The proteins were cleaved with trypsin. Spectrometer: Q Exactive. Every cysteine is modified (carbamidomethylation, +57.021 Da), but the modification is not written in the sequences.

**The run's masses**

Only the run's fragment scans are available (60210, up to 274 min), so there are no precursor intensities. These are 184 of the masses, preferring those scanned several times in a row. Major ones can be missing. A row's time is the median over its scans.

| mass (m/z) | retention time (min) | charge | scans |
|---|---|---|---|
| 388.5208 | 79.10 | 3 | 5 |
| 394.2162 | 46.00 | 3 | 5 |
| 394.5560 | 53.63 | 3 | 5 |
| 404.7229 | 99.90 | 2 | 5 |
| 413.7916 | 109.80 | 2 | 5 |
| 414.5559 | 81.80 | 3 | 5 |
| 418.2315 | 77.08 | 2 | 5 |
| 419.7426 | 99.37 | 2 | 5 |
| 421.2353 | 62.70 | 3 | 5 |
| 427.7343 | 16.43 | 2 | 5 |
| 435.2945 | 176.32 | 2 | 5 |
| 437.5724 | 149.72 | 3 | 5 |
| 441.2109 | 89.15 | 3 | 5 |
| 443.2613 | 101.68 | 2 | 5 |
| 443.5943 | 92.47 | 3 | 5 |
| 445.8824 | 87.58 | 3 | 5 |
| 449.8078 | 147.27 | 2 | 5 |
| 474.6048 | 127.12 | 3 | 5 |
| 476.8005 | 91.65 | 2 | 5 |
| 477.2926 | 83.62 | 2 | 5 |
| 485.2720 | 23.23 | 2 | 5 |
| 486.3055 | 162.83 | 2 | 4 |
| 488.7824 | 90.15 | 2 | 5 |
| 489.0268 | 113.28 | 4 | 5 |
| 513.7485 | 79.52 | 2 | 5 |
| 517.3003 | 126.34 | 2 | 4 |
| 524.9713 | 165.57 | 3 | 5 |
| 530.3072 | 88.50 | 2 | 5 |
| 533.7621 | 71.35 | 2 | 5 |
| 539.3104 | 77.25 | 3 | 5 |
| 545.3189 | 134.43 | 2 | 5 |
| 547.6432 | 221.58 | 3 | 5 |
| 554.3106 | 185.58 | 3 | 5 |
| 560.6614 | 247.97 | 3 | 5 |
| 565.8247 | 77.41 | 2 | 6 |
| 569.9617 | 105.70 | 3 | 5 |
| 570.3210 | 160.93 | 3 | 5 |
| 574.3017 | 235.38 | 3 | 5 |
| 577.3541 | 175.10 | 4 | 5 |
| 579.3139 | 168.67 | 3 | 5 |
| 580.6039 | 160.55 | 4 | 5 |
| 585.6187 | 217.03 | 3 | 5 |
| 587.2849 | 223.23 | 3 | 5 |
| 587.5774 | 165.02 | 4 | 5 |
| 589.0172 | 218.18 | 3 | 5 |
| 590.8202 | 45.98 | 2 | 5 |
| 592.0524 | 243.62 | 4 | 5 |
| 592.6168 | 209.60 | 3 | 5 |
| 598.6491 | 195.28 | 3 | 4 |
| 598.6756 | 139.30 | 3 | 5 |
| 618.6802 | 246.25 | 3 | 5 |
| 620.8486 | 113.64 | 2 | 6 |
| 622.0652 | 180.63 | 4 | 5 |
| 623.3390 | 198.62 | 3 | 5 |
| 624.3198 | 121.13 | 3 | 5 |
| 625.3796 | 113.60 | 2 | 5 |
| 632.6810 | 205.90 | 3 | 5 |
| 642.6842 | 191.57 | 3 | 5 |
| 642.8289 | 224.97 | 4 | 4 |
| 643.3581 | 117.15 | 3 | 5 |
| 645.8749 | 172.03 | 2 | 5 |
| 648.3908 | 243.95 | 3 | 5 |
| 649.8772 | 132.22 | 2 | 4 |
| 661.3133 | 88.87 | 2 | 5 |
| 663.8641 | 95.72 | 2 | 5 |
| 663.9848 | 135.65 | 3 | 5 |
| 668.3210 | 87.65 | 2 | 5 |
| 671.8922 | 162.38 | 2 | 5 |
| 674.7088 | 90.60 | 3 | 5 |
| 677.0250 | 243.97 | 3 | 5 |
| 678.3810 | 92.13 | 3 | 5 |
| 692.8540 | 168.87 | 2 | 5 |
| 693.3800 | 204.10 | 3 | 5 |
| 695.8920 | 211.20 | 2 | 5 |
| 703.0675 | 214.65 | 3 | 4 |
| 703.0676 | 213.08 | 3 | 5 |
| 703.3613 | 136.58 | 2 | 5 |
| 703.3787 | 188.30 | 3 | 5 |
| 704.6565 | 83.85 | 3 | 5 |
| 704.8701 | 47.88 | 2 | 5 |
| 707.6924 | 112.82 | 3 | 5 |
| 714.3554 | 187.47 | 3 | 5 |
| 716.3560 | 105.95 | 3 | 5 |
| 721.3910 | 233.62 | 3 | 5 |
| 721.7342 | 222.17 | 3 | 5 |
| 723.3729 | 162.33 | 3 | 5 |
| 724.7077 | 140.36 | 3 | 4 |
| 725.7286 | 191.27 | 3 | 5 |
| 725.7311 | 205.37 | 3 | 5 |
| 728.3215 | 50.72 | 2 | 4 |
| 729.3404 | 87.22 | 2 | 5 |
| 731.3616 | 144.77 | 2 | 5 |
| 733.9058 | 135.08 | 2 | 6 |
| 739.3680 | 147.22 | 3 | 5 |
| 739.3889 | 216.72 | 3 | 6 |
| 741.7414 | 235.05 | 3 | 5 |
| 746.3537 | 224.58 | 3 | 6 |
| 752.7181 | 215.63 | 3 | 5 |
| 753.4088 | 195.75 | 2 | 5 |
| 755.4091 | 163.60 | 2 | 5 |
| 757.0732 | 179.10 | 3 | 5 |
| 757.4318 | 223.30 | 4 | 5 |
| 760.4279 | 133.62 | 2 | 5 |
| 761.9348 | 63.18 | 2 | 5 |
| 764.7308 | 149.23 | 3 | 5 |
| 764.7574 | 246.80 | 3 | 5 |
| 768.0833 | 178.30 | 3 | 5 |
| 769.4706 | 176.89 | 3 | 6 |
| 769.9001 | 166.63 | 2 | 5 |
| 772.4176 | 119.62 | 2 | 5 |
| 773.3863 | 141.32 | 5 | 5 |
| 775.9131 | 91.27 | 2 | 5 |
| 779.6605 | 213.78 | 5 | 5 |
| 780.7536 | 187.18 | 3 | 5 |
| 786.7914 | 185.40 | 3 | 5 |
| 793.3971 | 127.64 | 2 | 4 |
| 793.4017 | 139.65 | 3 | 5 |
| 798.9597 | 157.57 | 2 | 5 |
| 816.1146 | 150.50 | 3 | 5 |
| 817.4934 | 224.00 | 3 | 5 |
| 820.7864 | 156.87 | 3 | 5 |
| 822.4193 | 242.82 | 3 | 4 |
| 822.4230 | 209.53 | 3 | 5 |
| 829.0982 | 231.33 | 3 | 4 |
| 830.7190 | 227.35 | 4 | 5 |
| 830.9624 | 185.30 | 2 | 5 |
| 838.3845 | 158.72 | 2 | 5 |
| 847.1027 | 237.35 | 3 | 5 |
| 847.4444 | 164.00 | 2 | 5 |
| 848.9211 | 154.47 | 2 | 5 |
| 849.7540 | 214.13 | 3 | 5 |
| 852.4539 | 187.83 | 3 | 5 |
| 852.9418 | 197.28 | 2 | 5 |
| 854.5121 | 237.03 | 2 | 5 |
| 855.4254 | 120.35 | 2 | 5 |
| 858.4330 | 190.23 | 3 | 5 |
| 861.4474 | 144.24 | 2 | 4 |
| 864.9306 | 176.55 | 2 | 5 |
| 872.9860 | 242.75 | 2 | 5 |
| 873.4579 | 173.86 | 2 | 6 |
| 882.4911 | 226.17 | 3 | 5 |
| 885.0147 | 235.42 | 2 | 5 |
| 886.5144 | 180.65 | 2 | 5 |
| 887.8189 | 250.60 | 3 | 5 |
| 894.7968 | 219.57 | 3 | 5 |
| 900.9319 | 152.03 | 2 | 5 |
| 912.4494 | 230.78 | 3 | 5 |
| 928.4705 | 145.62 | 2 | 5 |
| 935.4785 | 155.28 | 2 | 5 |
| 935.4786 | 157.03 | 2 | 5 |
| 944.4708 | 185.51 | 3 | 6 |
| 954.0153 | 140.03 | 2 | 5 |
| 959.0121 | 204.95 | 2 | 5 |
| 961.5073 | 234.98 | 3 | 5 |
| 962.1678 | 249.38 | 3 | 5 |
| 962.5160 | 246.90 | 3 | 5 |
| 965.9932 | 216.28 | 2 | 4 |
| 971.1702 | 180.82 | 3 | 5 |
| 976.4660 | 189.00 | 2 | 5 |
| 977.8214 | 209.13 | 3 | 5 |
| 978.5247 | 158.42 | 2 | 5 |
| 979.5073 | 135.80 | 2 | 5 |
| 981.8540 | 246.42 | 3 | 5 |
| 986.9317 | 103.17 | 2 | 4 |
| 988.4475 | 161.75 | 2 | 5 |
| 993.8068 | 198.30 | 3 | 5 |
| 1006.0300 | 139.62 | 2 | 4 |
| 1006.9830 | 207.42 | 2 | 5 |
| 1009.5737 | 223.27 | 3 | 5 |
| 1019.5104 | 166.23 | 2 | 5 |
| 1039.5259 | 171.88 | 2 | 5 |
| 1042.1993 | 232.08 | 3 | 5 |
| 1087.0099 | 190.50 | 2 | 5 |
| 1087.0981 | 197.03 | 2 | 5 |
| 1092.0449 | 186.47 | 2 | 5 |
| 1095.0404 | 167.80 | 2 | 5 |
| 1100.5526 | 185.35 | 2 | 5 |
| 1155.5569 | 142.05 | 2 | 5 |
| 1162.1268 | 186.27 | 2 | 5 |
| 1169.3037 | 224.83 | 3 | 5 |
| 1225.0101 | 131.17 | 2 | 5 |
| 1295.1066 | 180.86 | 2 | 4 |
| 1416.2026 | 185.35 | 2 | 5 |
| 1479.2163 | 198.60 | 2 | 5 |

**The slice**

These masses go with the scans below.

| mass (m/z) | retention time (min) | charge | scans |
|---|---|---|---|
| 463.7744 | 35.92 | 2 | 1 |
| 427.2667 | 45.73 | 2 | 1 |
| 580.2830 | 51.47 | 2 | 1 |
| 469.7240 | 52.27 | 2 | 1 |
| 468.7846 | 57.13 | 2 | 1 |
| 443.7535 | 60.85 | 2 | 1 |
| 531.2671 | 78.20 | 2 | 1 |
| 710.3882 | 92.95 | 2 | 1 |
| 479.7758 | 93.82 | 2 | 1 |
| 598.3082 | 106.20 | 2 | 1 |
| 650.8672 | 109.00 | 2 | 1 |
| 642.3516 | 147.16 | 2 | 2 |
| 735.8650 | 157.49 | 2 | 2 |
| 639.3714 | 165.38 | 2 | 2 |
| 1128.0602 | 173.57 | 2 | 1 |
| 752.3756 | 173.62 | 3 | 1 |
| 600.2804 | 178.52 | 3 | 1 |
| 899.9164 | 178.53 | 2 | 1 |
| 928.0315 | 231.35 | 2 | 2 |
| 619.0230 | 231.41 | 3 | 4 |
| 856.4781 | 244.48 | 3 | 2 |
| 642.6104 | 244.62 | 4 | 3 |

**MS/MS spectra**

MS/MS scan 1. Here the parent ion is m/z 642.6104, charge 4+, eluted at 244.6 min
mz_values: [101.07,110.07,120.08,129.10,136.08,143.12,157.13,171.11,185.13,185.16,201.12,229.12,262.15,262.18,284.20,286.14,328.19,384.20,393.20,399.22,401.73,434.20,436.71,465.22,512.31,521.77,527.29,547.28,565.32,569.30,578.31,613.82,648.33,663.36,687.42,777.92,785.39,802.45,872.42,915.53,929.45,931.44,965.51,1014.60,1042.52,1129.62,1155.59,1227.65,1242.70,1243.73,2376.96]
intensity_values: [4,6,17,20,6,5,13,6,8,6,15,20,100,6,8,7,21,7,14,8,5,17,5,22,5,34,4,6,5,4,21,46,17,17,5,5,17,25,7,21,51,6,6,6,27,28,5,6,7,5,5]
Possible identities: {"FKLQGLDIVDLVALLGSHTIGDSR": "very high, 98%"}
Marked peaks: imm(Q) 101.07; imm(H) 110.07; imm(F) 120.08; internal GL-CO 143.12; internal AL-CO 157.13; internal GL 171.11; internal AL 185.13; internal LD-CO 201.12; internal LD 229.12; y2 262.15; internal LVA 284.20; internal GLD 286.14; internal DIV 328.19; y7-H2O^2 384.20; y7^2 393.20; internal GLDI 399.22; b7^2 401.73; y4 434.20; y8^2 436.71; y9^2 465.22; y10^2 521.77; y5 547.28; b10^2 565.32; y11-H2O^2 569.30; y11^2 578.31; y12^2 613.82; y6 648.33; y13^2 663.36; b6 687.42; y7 785.39; b7 802.45; y8 872.42; b8 915.53; y9 929.45; b9 1014.60; y10 1042.52; b10 1129.62; y11 1155.59; b11 1242.70

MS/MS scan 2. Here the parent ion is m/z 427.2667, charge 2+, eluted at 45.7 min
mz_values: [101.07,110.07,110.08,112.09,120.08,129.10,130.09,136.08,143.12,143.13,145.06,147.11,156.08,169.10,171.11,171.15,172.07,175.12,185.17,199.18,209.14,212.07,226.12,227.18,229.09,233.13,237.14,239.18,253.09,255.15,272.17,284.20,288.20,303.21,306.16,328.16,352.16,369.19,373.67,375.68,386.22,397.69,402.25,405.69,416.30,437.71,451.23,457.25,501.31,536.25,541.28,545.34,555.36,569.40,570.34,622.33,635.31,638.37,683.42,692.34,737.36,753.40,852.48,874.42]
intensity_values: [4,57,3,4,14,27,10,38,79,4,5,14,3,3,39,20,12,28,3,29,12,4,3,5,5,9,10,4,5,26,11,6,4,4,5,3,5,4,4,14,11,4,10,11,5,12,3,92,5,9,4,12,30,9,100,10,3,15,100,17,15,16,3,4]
Possible identities: {"AVIIANPR": "high, 95%"}
Marked peaks: imm(R-NH3) 112.09; a2 143.12; b2 171.11; y1 175.12; internal II-CO 199.18; internal II 227.18; y2-NH3 255.15; y2 272.17; b3 284.20; y3-NH3 369.19; y3 386.22; y4 457.25; y5 570.34; y6 683.42

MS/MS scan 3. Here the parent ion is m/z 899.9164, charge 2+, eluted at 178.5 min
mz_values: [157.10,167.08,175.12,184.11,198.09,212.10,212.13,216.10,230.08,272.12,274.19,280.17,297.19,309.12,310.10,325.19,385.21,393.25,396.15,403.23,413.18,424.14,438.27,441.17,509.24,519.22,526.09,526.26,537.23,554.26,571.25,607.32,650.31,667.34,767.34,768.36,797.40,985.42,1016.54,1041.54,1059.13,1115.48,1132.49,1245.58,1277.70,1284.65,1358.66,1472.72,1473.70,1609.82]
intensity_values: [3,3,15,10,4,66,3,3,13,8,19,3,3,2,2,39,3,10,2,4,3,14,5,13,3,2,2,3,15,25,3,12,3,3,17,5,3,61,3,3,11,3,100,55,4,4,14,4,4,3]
Possible identities: {"DNPNLLFSMCGFEVR": "very high, 99%"}
Marked peaks: y1 175.12; internal NP-CO 184.11; internal NP 212.10; b2 230.08; y2 274.19; b3-H2O 309.12; b3-NH3 310.10; internal PNL 325.19; y3 403.23; a4 413.18; b4-NH3 424.14; internal PNLL 438.27; b4 441.17; a5 526.26; b5-NH3 537.23; b5 554.26; y5 607.32; b6 667.34; y6 767.34; y8 985.42; y9 1132.49; y10 1245.58; y11 1358.66

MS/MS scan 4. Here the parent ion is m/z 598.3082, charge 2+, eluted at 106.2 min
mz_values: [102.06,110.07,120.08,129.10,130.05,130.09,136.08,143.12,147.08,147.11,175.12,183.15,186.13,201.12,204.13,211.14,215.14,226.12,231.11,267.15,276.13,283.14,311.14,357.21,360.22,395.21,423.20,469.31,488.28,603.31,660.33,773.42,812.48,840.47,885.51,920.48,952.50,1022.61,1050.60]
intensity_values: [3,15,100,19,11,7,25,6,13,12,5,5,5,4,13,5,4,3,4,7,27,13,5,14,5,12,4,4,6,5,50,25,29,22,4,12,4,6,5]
Possible identities: {"AGFFIGDGAGVGK": "very high, 99%"}
Marked peaks: imm(F) 120.08; y1-H2O 129.10; y1-NH3 130.09; y1 147.11; y2-H2O 186.13; y2 204.13; b3 276.13; y4 360.22; a4 395.21; b4 423.20; y6 488.28; y7 603.31; y8 660.33; y9 773.42; y10 920.48

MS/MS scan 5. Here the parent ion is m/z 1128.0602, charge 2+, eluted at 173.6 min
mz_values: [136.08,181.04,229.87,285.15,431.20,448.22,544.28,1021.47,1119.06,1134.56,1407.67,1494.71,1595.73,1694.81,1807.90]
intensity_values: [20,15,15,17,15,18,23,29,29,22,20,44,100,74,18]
Possible identities: {"QVGYIVTSCLLNENNDFLR": "high, 90%"}
Marked peaks: imm(Y) 136.08; b3 285.15; b4-NH3 431.20; b4 448.22; b5-NH3 544.28; y8 1021.47; p-H2O^2 1119.06; y9 1134.56; y11 1407.67; y12 1494.71; y14 1694.81; y15 1807.90

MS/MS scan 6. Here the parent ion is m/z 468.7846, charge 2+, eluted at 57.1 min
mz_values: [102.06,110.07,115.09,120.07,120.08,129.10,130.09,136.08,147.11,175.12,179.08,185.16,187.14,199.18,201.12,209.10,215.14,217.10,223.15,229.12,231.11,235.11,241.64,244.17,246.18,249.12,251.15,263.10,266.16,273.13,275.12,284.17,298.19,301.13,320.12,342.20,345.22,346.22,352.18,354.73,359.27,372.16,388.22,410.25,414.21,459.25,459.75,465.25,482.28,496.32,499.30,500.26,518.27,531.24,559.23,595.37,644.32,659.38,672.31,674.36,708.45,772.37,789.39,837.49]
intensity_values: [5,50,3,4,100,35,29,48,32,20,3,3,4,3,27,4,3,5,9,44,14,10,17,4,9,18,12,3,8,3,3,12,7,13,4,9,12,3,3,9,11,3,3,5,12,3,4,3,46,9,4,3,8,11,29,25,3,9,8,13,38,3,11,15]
Possible identities: {"VELLHAVR": "very high, 99%"}
Marked peaks: imm(E) 102.06; imm(H) 110.07; y1 175.12; a2 201.12; b2 229.12; y4^2 241.64; y5^2 298.19; b3 342.20; y3 345.22; y6^2 354.73; y7-H2O^2 410.25; y4-NH3 465.25; y4 482.28; y5 595.37; y6 708.45; y7 837.49

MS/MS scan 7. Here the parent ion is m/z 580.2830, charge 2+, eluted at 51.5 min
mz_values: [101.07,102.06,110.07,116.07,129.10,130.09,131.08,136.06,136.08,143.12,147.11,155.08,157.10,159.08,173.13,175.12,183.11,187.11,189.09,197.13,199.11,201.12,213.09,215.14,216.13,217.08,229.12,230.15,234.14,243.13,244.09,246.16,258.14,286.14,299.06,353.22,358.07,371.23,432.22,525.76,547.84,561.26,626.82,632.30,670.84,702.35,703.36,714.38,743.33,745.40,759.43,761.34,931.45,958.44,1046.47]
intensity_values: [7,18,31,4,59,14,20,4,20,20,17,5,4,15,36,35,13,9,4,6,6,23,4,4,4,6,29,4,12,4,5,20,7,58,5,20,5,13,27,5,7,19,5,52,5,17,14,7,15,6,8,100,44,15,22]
Possible identities: {"LDGIEAEGEAR": "very high, 99%"}
Marked peaks: imm(E) 102.06; y1 175.12; a2 201.12; internal IE-CO 215.14; b2 229.12; internal IE 243.13; y2 246.16; a3 258.14; b3 286.14; y4 432.22; y5 561.26; y6 632.30; y7-H2O 743.33; y7 761.34; y9 931.45; y10 1046.47

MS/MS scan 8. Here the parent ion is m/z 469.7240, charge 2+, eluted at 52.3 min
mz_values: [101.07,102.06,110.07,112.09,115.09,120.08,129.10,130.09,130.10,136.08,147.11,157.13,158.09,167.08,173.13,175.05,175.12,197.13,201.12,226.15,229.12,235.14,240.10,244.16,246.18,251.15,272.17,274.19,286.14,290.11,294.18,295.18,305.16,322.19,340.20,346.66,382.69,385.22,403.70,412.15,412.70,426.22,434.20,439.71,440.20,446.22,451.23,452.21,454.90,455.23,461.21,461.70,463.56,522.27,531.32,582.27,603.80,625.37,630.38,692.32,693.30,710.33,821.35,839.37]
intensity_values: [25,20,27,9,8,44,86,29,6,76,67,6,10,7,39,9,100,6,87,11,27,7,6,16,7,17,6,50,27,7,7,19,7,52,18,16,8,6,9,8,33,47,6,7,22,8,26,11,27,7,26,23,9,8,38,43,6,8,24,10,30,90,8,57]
Possible identities: {"VEQMEFR": "very high, 99%"}
Marked peaks: imm(Q) 101.07; imm(E) 102.06; imm(R-NH3) 112.09; imm(F) 120.08; y1-NH3 158.09; y1 175.12; a2 201.12; b2 229.12; y2-NH3 305.16; y2 322.19; y5-H2O^2 346.66; y3-NH3 434.20; y3 451.23; p-NH3^2 461.21; y4 582.27; y5-H2O 692.32; y5-NH3 693.30; y5 710.33; y6-H2O 821.35; y6 839.37

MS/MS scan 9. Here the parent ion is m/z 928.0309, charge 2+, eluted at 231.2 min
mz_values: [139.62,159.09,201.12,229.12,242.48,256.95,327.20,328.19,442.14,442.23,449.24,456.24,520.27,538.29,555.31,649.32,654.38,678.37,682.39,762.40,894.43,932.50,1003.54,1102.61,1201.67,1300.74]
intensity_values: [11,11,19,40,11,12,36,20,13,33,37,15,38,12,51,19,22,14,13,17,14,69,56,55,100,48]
Possible identities: {"DLVNLVVVAGLLEASQSK": "very high, 99%"}
Marked peaks: a2 201.12; b2 229.12; internal LVN 327.20; b3 328.19; b4 442.23; y4 449.24; y5 520.27; b5-NH3 538.29; b5 555.31; y6 649.32; b6 654.38; y7 762.40; y9 932.50; y10 1003.54; y11 1102.61; y12 1201.67; y13 1300.74

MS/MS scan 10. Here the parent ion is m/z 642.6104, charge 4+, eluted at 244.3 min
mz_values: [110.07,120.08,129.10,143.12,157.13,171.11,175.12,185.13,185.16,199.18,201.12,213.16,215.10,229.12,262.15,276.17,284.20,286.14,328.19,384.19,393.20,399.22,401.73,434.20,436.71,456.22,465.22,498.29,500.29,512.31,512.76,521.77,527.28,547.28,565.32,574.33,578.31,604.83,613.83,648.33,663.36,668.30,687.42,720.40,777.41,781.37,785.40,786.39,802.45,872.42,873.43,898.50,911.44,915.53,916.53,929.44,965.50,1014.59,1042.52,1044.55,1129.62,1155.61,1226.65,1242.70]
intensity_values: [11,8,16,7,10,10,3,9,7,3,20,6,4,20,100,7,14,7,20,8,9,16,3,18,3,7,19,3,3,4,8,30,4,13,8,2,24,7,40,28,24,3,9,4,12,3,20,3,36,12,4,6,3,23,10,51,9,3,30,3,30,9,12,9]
Same precursor as scan 1 and at about the same time. The peaks in common include that scan's y9, y9^2, y10, y10^2, y11, y11^2, y12^2 and y13^2.
Possible identities: {"FKLQGLDIVDLVALLGSHTIGDSR": "very high, 98%"}
Marked peaks: imm(H) 110.07; imm(F) 120.08; internal GL-CO 143.12; internal AL-CO 157.13; internal GL 171.11; y1 175.12; internal AL 185.13; internal IV-CO 185.16; internal LD-CO 201.12; internal IV 213.16; internal VD 215.10; internal LD 229.12; y2 262.15; b2 276.17; internal LVA 284.20; internal GLD 286.14; internal DIV 328.19; y7-H2O^2 384.19; y7^2 393.20; internal GLDI 399.22; b7^2 401.73; y4 434.20; y8^2 436.71; y9-H2O^2 456.22; y9^2 465.22; b4-NH3 500.29; y10-H2O^2 512.76; y10^2 521.77; y5 547.28; b10^2 565.32; b5 574.33; y11^2 578.31; y12-H2O^2 604.83; y12^2 613.83; y6 648.33; y13^2 663.36; b6 687.42; y15^2 777.41; y7 785.40; b7 802.45; y8 872.42; b8-NH3 898.50; y9-H2O 911.44; b8 915.53; y9 929.44; b9 1014.59; y10 1042.52; b10 1129.62; y11 1155.61; y12 1226.65; b11 1242.70

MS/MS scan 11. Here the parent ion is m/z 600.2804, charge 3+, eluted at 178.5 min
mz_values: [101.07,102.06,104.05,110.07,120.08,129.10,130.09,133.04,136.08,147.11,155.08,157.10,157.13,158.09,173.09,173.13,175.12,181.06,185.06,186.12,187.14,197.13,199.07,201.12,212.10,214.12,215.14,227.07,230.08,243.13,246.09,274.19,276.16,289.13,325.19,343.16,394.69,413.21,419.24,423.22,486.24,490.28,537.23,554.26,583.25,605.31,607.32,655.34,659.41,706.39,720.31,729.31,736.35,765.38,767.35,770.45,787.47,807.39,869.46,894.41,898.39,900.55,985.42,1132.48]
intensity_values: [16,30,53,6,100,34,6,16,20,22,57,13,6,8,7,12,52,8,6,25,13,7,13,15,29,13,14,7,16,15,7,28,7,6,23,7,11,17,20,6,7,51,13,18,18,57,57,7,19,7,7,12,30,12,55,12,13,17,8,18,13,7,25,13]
The same neutral mass as scan 3, at another charge and at about the same time. Recurring here: scan 3's b2, b5, y1, y2, y5, y6, y8 and y9.
Possible identities: {"DNPNLLFSMCGFEVR": "very high, 99%"}
Marked peaks: imm(E) 102.06; imm(M) 104.05; imm(F) 120.08; imm(C(cam)) 133.04; y1-NH3 158.09; y1 175.12; b2 230.08; y2 274.19; internal PNL 325.19; b5-NH3 537.23; b5 554.26; y5 607.32; y6 767.35; y7 898.39; y8 985.42; y9 1132.48
Apparently also in the isolation window: NVQALEIELQSQLALK (3+), giving y1 147.11; b2 214.12; b4 413.21; b6 655.34; y6 659.41; y7 787.47; y8 900.55

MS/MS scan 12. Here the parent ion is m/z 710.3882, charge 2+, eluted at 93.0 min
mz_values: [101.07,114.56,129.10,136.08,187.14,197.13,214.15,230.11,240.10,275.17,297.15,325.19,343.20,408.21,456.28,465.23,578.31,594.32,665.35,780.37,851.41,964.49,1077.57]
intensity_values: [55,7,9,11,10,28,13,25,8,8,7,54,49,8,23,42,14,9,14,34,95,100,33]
Possible identities: {"ITQILADSLGSSSK": "very high, 99%"}
Marked peaks: imm(Q) 101.07; y1-H2O 129.10; a2 187.14; b2-H2O 197.13; internal TQ 230.11; b3-H2O 325.19; b3 343.20; y4 408.21; b4 456.28; y5 465.23; y6 578.31; y12-H2O^2 594.32; y7 665.35; y8 780.37; y9 851.41; y10 964.49; y11 1077.57

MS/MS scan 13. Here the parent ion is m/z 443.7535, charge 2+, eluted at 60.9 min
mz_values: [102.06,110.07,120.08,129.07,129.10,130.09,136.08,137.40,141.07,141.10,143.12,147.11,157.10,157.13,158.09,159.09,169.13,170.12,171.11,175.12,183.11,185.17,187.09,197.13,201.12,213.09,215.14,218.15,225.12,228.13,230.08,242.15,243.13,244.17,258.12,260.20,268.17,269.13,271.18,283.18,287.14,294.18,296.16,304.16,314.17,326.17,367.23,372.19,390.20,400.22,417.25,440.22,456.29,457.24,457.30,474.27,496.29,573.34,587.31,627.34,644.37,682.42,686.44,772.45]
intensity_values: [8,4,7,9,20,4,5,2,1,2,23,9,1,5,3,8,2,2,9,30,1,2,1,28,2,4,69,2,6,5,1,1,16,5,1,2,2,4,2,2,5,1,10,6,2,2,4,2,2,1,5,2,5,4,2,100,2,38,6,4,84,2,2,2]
Possible identities: {"EIAVGLER": "very high, 99%"}
Marked peaks: a1 102.06; internal VG-CO 129.10; internal AV-CO 143.12; internal VG 157.10; y1-NH3 158.09; internal AV 171.11; y1 175.12; a2 215.14; b2-H2O 225.12; internal AVG 228.13; b2 243.13; y2-NH3 287.14; b3-H2O 296.16; y2 304.16; b3 314.17; y3-NH3 400.22; y3 417.25; y4-NH3 457.24; y4 474.27; y5 573.34; y6-NH3 627.34; y6 644.37

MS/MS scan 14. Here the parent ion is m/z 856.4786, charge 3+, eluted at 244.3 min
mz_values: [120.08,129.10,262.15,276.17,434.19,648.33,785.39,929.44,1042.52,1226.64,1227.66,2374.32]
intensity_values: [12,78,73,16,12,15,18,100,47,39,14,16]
The same neutral mass as scan 1, in a different charge state and at about the same time. Recurring here: scan 1's y2, y6, y7, y9 and y10.
Possible identities: {"FKLQGLDIVDLVALLGSHTIGDSR": "high, 90%"}
Marked peaks: imm(F) 120.08; y2 262.15; b2 276.17; y6 648.33; y7 785.39; y9 929.44; y10 1042.52; y12 1226.64

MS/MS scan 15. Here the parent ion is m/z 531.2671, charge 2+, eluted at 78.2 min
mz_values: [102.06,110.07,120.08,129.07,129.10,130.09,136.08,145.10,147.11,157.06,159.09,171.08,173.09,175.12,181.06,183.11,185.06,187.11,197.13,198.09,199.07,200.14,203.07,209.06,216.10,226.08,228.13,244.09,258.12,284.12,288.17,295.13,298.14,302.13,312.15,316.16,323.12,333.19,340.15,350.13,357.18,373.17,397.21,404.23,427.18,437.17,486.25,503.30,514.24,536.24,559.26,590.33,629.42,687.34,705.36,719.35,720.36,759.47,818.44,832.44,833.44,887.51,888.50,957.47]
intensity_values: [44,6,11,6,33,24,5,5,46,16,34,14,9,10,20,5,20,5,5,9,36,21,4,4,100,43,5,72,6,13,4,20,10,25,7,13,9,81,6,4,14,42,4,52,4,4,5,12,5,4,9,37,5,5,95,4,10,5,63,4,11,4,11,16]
Possible identities: {"NEIDSVAWK": "very high, 99%"}
Marked peaks: imm(E) 102.06; y1-H2O 129.10; y1-NH3 130.09; y1 147.11; imm(W) 159.09; internal DS-H2O 185.06; internal SV 187.11; internal DS 203.07; a2 216.10; b2-H2O 226.08; b2 244.09; internal AW 258.12; internal DSV-H2O 284.12; internal DSV 302.13; y2 333.19; b3-NH3 340.15; b3 357.18; internal DSVA 373.17; y3 404.23; y4 503.30; y5 590.33; y6-H2O 687.34; y6 705.36; y7 818.44

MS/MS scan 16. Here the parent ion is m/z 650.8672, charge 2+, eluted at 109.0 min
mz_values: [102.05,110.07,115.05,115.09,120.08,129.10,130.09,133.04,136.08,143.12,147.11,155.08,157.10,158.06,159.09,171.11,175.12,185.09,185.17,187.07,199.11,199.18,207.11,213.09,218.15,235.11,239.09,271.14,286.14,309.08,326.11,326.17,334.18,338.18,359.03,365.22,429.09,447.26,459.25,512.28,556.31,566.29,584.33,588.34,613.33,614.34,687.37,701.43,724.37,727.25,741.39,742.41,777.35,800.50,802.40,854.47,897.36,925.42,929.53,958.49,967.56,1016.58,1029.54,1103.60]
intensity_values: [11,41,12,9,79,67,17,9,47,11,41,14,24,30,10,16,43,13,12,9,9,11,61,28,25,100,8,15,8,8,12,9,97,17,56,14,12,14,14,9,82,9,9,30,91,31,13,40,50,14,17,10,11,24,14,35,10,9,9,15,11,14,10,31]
Possible identities: {"SFVLIQGPPGTGK": "very high, 99%"}
Marked peaks: imm(F) 120.08; y1-H2O 129.10; y1-NH3 130.09; y1 147.11; internal GP 155.08; a2 207.11; b2 235.11; b3 334.18; b4 447.26; y5 459.25; y6 556.31; y7 613.33; y8-NH3 724.37; y8 741.39; y9 854.47; y10 967.56

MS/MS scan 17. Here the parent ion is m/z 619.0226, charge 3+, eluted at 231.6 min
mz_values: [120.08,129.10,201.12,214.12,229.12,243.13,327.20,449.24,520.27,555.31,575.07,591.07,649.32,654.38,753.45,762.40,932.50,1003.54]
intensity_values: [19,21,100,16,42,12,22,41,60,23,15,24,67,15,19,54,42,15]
The same neutral mass as scan 9, at another charge and at about the same time. Shared peaks include scan 9's b5, b6, y4, y5, y6, y7, y9 and y10.
Possible identities: {"DLVNLVVVAGLLEASQSK": "very high, 99%"}
Marked peaks: y1-H2O 129.10; a2 201.12; internal VN 214.12; b2 229.12; internal LE 243.13; internal LVN 327.20; y4 449.24; y5 520.27; b5 555.31; y6 649.32; b6 654.38; b7 753.45; y7 762.40; y9 932.50; y10 1003.54

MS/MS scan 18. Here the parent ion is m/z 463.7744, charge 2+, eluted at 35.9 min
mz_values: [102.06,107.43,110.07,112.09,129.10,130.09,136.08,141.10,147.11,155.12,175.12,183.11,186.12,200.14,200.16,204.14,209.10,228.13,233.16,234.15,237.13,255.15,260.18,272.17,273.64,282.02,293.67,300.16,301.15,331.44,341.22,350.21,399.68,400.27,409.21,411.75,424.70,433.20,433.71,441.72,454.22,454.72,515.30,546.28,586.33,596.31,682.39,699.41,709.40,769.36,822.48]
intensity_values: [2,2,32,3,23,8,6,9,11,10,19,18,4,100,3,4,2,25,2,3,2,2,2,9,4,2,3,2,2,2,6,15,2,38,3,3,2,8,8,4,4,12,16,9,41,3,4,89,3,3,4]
Possible identities: {"NILADKPR": "very high, 99%"}
Marked peaks: imm(R-NH3) 112.09; y1 175.12; a2 200.14; b2 228.13; y2-NH3 255.15; y2 272.17; y5^2 293.67; internal LAD 300.16; b3 341.22; y6^2 350.21; y3 400.27; y4 515.30; y5 586.33; y6-NH3 682.39; y6 699.41

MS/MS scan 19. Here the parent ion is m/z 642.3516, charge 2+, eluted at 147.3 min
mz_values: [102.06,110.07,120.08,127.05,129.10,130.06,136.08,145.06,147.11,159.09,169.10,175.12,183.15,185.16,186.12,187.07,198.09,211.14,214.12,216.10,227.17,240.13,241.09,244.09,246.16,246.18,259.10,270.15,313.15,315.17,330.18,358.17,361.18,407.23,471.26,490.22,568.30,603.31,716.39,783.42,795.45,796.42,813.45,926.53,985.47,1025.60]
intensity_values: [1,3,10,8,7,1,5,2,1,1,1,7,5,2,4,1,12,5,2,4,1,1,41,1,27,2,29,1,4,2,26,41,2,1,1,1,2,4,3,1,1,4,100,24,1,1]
Possible identities: {"[Carbamyl]-TNVIPIIEDAR": "high, 90%"}
Marked peaks: imm(E) 102.06; b1 145.06; y1 175.12; internal IP-CO 183.15; internal NV-CO 186.12; internal DA 187.07; internal IP 211.14; internal NV 214.12; internal II 227.17; b2-H2O 241.09; y2 246.16; b2 259.10; a3 330.18; b3 358.17; y3 361.18; y7^2 407.23; b4 471.26; y4 490.22; internal PIIED 568.30; y5 603.31; y6 716.39; y7-NH3 796.42; y7 813.45; y8 926.53; y9 1025.60

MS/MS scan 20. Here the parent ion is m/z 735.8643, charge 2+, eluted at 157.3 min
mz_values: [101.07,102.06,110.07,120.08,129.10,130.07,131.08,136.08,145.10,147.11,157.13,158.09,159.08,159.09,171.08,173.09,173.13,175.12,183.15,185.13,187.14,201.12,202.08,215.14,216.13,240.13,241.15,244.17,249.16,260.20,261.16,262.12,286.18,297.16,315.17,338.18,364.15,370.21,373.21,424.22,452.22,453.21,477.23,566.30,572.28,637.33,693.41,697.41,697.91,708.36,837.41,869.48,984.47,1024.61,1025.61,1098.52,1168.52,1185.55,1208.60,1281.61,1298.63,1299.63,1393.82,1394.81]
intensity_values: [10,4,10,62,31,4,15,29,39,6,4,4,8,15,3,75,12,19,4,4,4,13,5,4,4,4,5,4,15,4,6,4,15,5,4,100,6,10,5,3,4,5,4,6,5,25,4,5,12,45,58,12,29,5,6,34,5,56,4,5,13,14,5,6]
Possible identities: {"TALSNFEAALDYR": "very high, 99%"}
Marked peaks: imm(E) 102.06; imm(F) 120.08; imm(Y) 136.08; a2 145.10; internal AL-CO 157.13; y1-NH3 158.09; b2 173.09; internal LS-CO 173.13; y1 175.12; internal AL 185.13; internal LS 201.12; internal SN 202.08; internal NF 262.12; b3 286.18; internal LSN-H2O 297.16; internal LSN 315.17; y2 338.18; b4 373.21; y3 453.21; y4 566.30; y5 637.33; y6 708.36; y7 837.41; y8 984.47; y9 1098.52; y10-NH3 1168.52; y10 1185.55; y11-NH3 1281.61; y11 1298.63; y11 M+1 1299.63

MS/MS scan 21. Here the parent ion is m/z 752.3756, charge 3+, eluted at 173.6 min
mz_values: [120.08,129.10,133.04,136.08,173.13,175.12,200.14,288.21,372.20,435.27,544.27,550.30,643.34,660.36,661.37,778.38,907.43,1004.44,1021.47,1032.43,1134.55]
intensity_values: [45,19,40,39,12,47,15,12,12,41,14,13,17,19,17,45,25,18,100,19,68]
Possible identities: {"QVGYIVTSCLLNENNDFLR": "high, 90%"}
Marked peaks: imm(F) 120.08; imm(C(cam)) 133.04; imm(Y) 136.08; y1 175.12; a2 200.14; y2 288.21; y3 435.27; b5-NH3 544.27; y4 550.30; b6-NH3 643.34; y6 778.38; y7 907.43; y8-NH3 1004.44; y8 1021.47; y9 1134.55

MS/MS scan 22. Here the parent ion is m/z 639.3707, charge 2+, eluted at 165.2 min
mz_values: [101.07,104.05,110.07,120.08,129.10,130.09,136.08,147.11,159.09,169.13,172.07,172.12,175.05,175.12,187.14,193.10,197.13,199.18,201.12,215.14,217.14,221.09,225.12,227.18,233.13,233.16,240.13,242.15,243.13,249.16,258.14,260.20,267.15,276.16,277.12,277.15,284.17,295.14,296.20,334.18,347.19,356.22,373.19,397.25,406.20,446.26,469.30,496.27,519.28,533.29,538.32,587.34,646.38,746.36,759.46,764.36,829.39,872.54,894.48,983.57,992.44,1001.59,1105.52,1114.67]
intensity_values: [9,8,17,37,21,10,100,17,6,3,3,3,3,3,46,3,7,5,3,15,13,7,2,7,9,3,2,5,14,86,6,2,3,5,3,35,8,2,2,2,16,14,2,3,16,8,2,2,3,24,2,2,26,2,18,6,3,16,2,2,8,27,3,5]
Possible identities: {"YLELLLSVAEK": "very high, 99%"}
Marked peaks: y1-H2O 129.10; y1-NH3 130.09; imm(Y) 136.08; y1 147.11; internal LL-CO 199.18; internal LS 201.12; internal LE-CO 215.14; internal LE-H2O 225.12; internal LL 227.18; internal LE 243.13; a2 249.16; y2-H2O 258.14; y5^2 267.15; y2 276.16; b2 277.15; y3 347.19; internal LEL 356.22; b3 406.20; y4 446.26; internal LELL 469.30; b4 519.28; y5 533.29; y6 646.38; y7 759.46; y8 872.54; y9-H2O 983.57; y9 1001.59; y10 1114.67

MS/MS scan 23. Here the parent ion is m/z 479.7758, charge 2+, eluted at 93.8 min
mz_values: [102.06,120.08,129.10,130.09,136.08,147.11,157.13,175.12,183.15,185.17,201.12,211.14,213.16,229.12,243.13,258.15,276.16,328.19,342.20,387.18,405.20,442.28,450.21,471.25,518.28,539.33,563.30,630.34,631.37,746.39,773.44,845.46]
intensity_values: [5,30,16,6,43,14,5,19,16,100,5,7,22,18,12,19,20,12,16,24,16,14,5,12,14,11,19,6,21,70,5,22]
Possible identities: {"LVDLLEEK": "very high, 99%"}
Marked peaks: imm(E) 102.06; y1-H2O 129.10; y1-NH3 130.09; y1 147.11; a2 185.17; internal DL-CO 201.12; b2 213.16; internal DL 229.12; internal LE 243.13; y2-H2O 258.15; y2 276.16; b3 328.19; internal DLL 342.20; y3-H2O 387.18; y3 405.20; internal DLLE 471.25; y4 518.28; y5 631.37; y6 746.39; y7 845.46

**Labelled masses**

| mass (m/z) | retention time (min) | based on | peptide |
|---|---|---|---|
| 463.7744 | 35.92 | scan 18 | NILADKPR |
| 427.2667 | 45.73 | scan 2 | AVIIANPR |
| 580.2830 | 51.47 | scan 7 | LDGIEAEGEAR |
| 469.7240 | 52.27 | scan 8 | VEQMEFR |
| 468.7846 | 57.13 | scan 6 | VELLHAVR |
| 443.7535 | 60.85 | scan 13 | EIAVGLER |
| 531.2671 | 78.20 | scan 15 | NEIDSVAWK |
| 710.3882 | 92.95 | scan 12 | ITQILADSLGSSSK |
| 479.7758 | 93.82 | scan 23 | LVDLLEEK |
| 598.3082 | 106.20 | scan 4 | AGFFIGDGAGVGK |
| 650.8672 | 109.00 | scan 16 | SFVLIQGPPGTGK |
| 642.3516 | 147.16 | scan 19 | [Carbamyl]-TNVIPIIEDAR |
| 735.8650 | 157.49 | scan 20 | TALSNFEAALDYR |
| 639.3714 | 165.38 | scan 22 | YLELLLSVAEK |
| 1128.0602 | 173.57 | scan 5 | QVGYIVTSCLLNENNDFLR |
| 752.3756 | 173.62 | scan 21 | QVGYIVTSCLLNENNDFLR |
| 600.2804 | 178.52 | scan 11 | DNPNLLFSMCGFEVR |
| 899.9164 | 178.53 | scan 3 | DNPNLLFSMCGFEVR |
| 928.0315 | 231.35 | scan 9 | DLVNLVVVAGLLEASQSK |
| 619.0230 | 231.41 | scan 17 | DLVNLVVVAGLLEASQSK |
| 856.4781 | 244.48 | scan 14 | FKLQGLDIVDLVALLGSHTIGDSR |
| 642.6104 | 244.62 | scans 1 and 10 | FKLQGLDIVDLVALLGSHTIGDSR |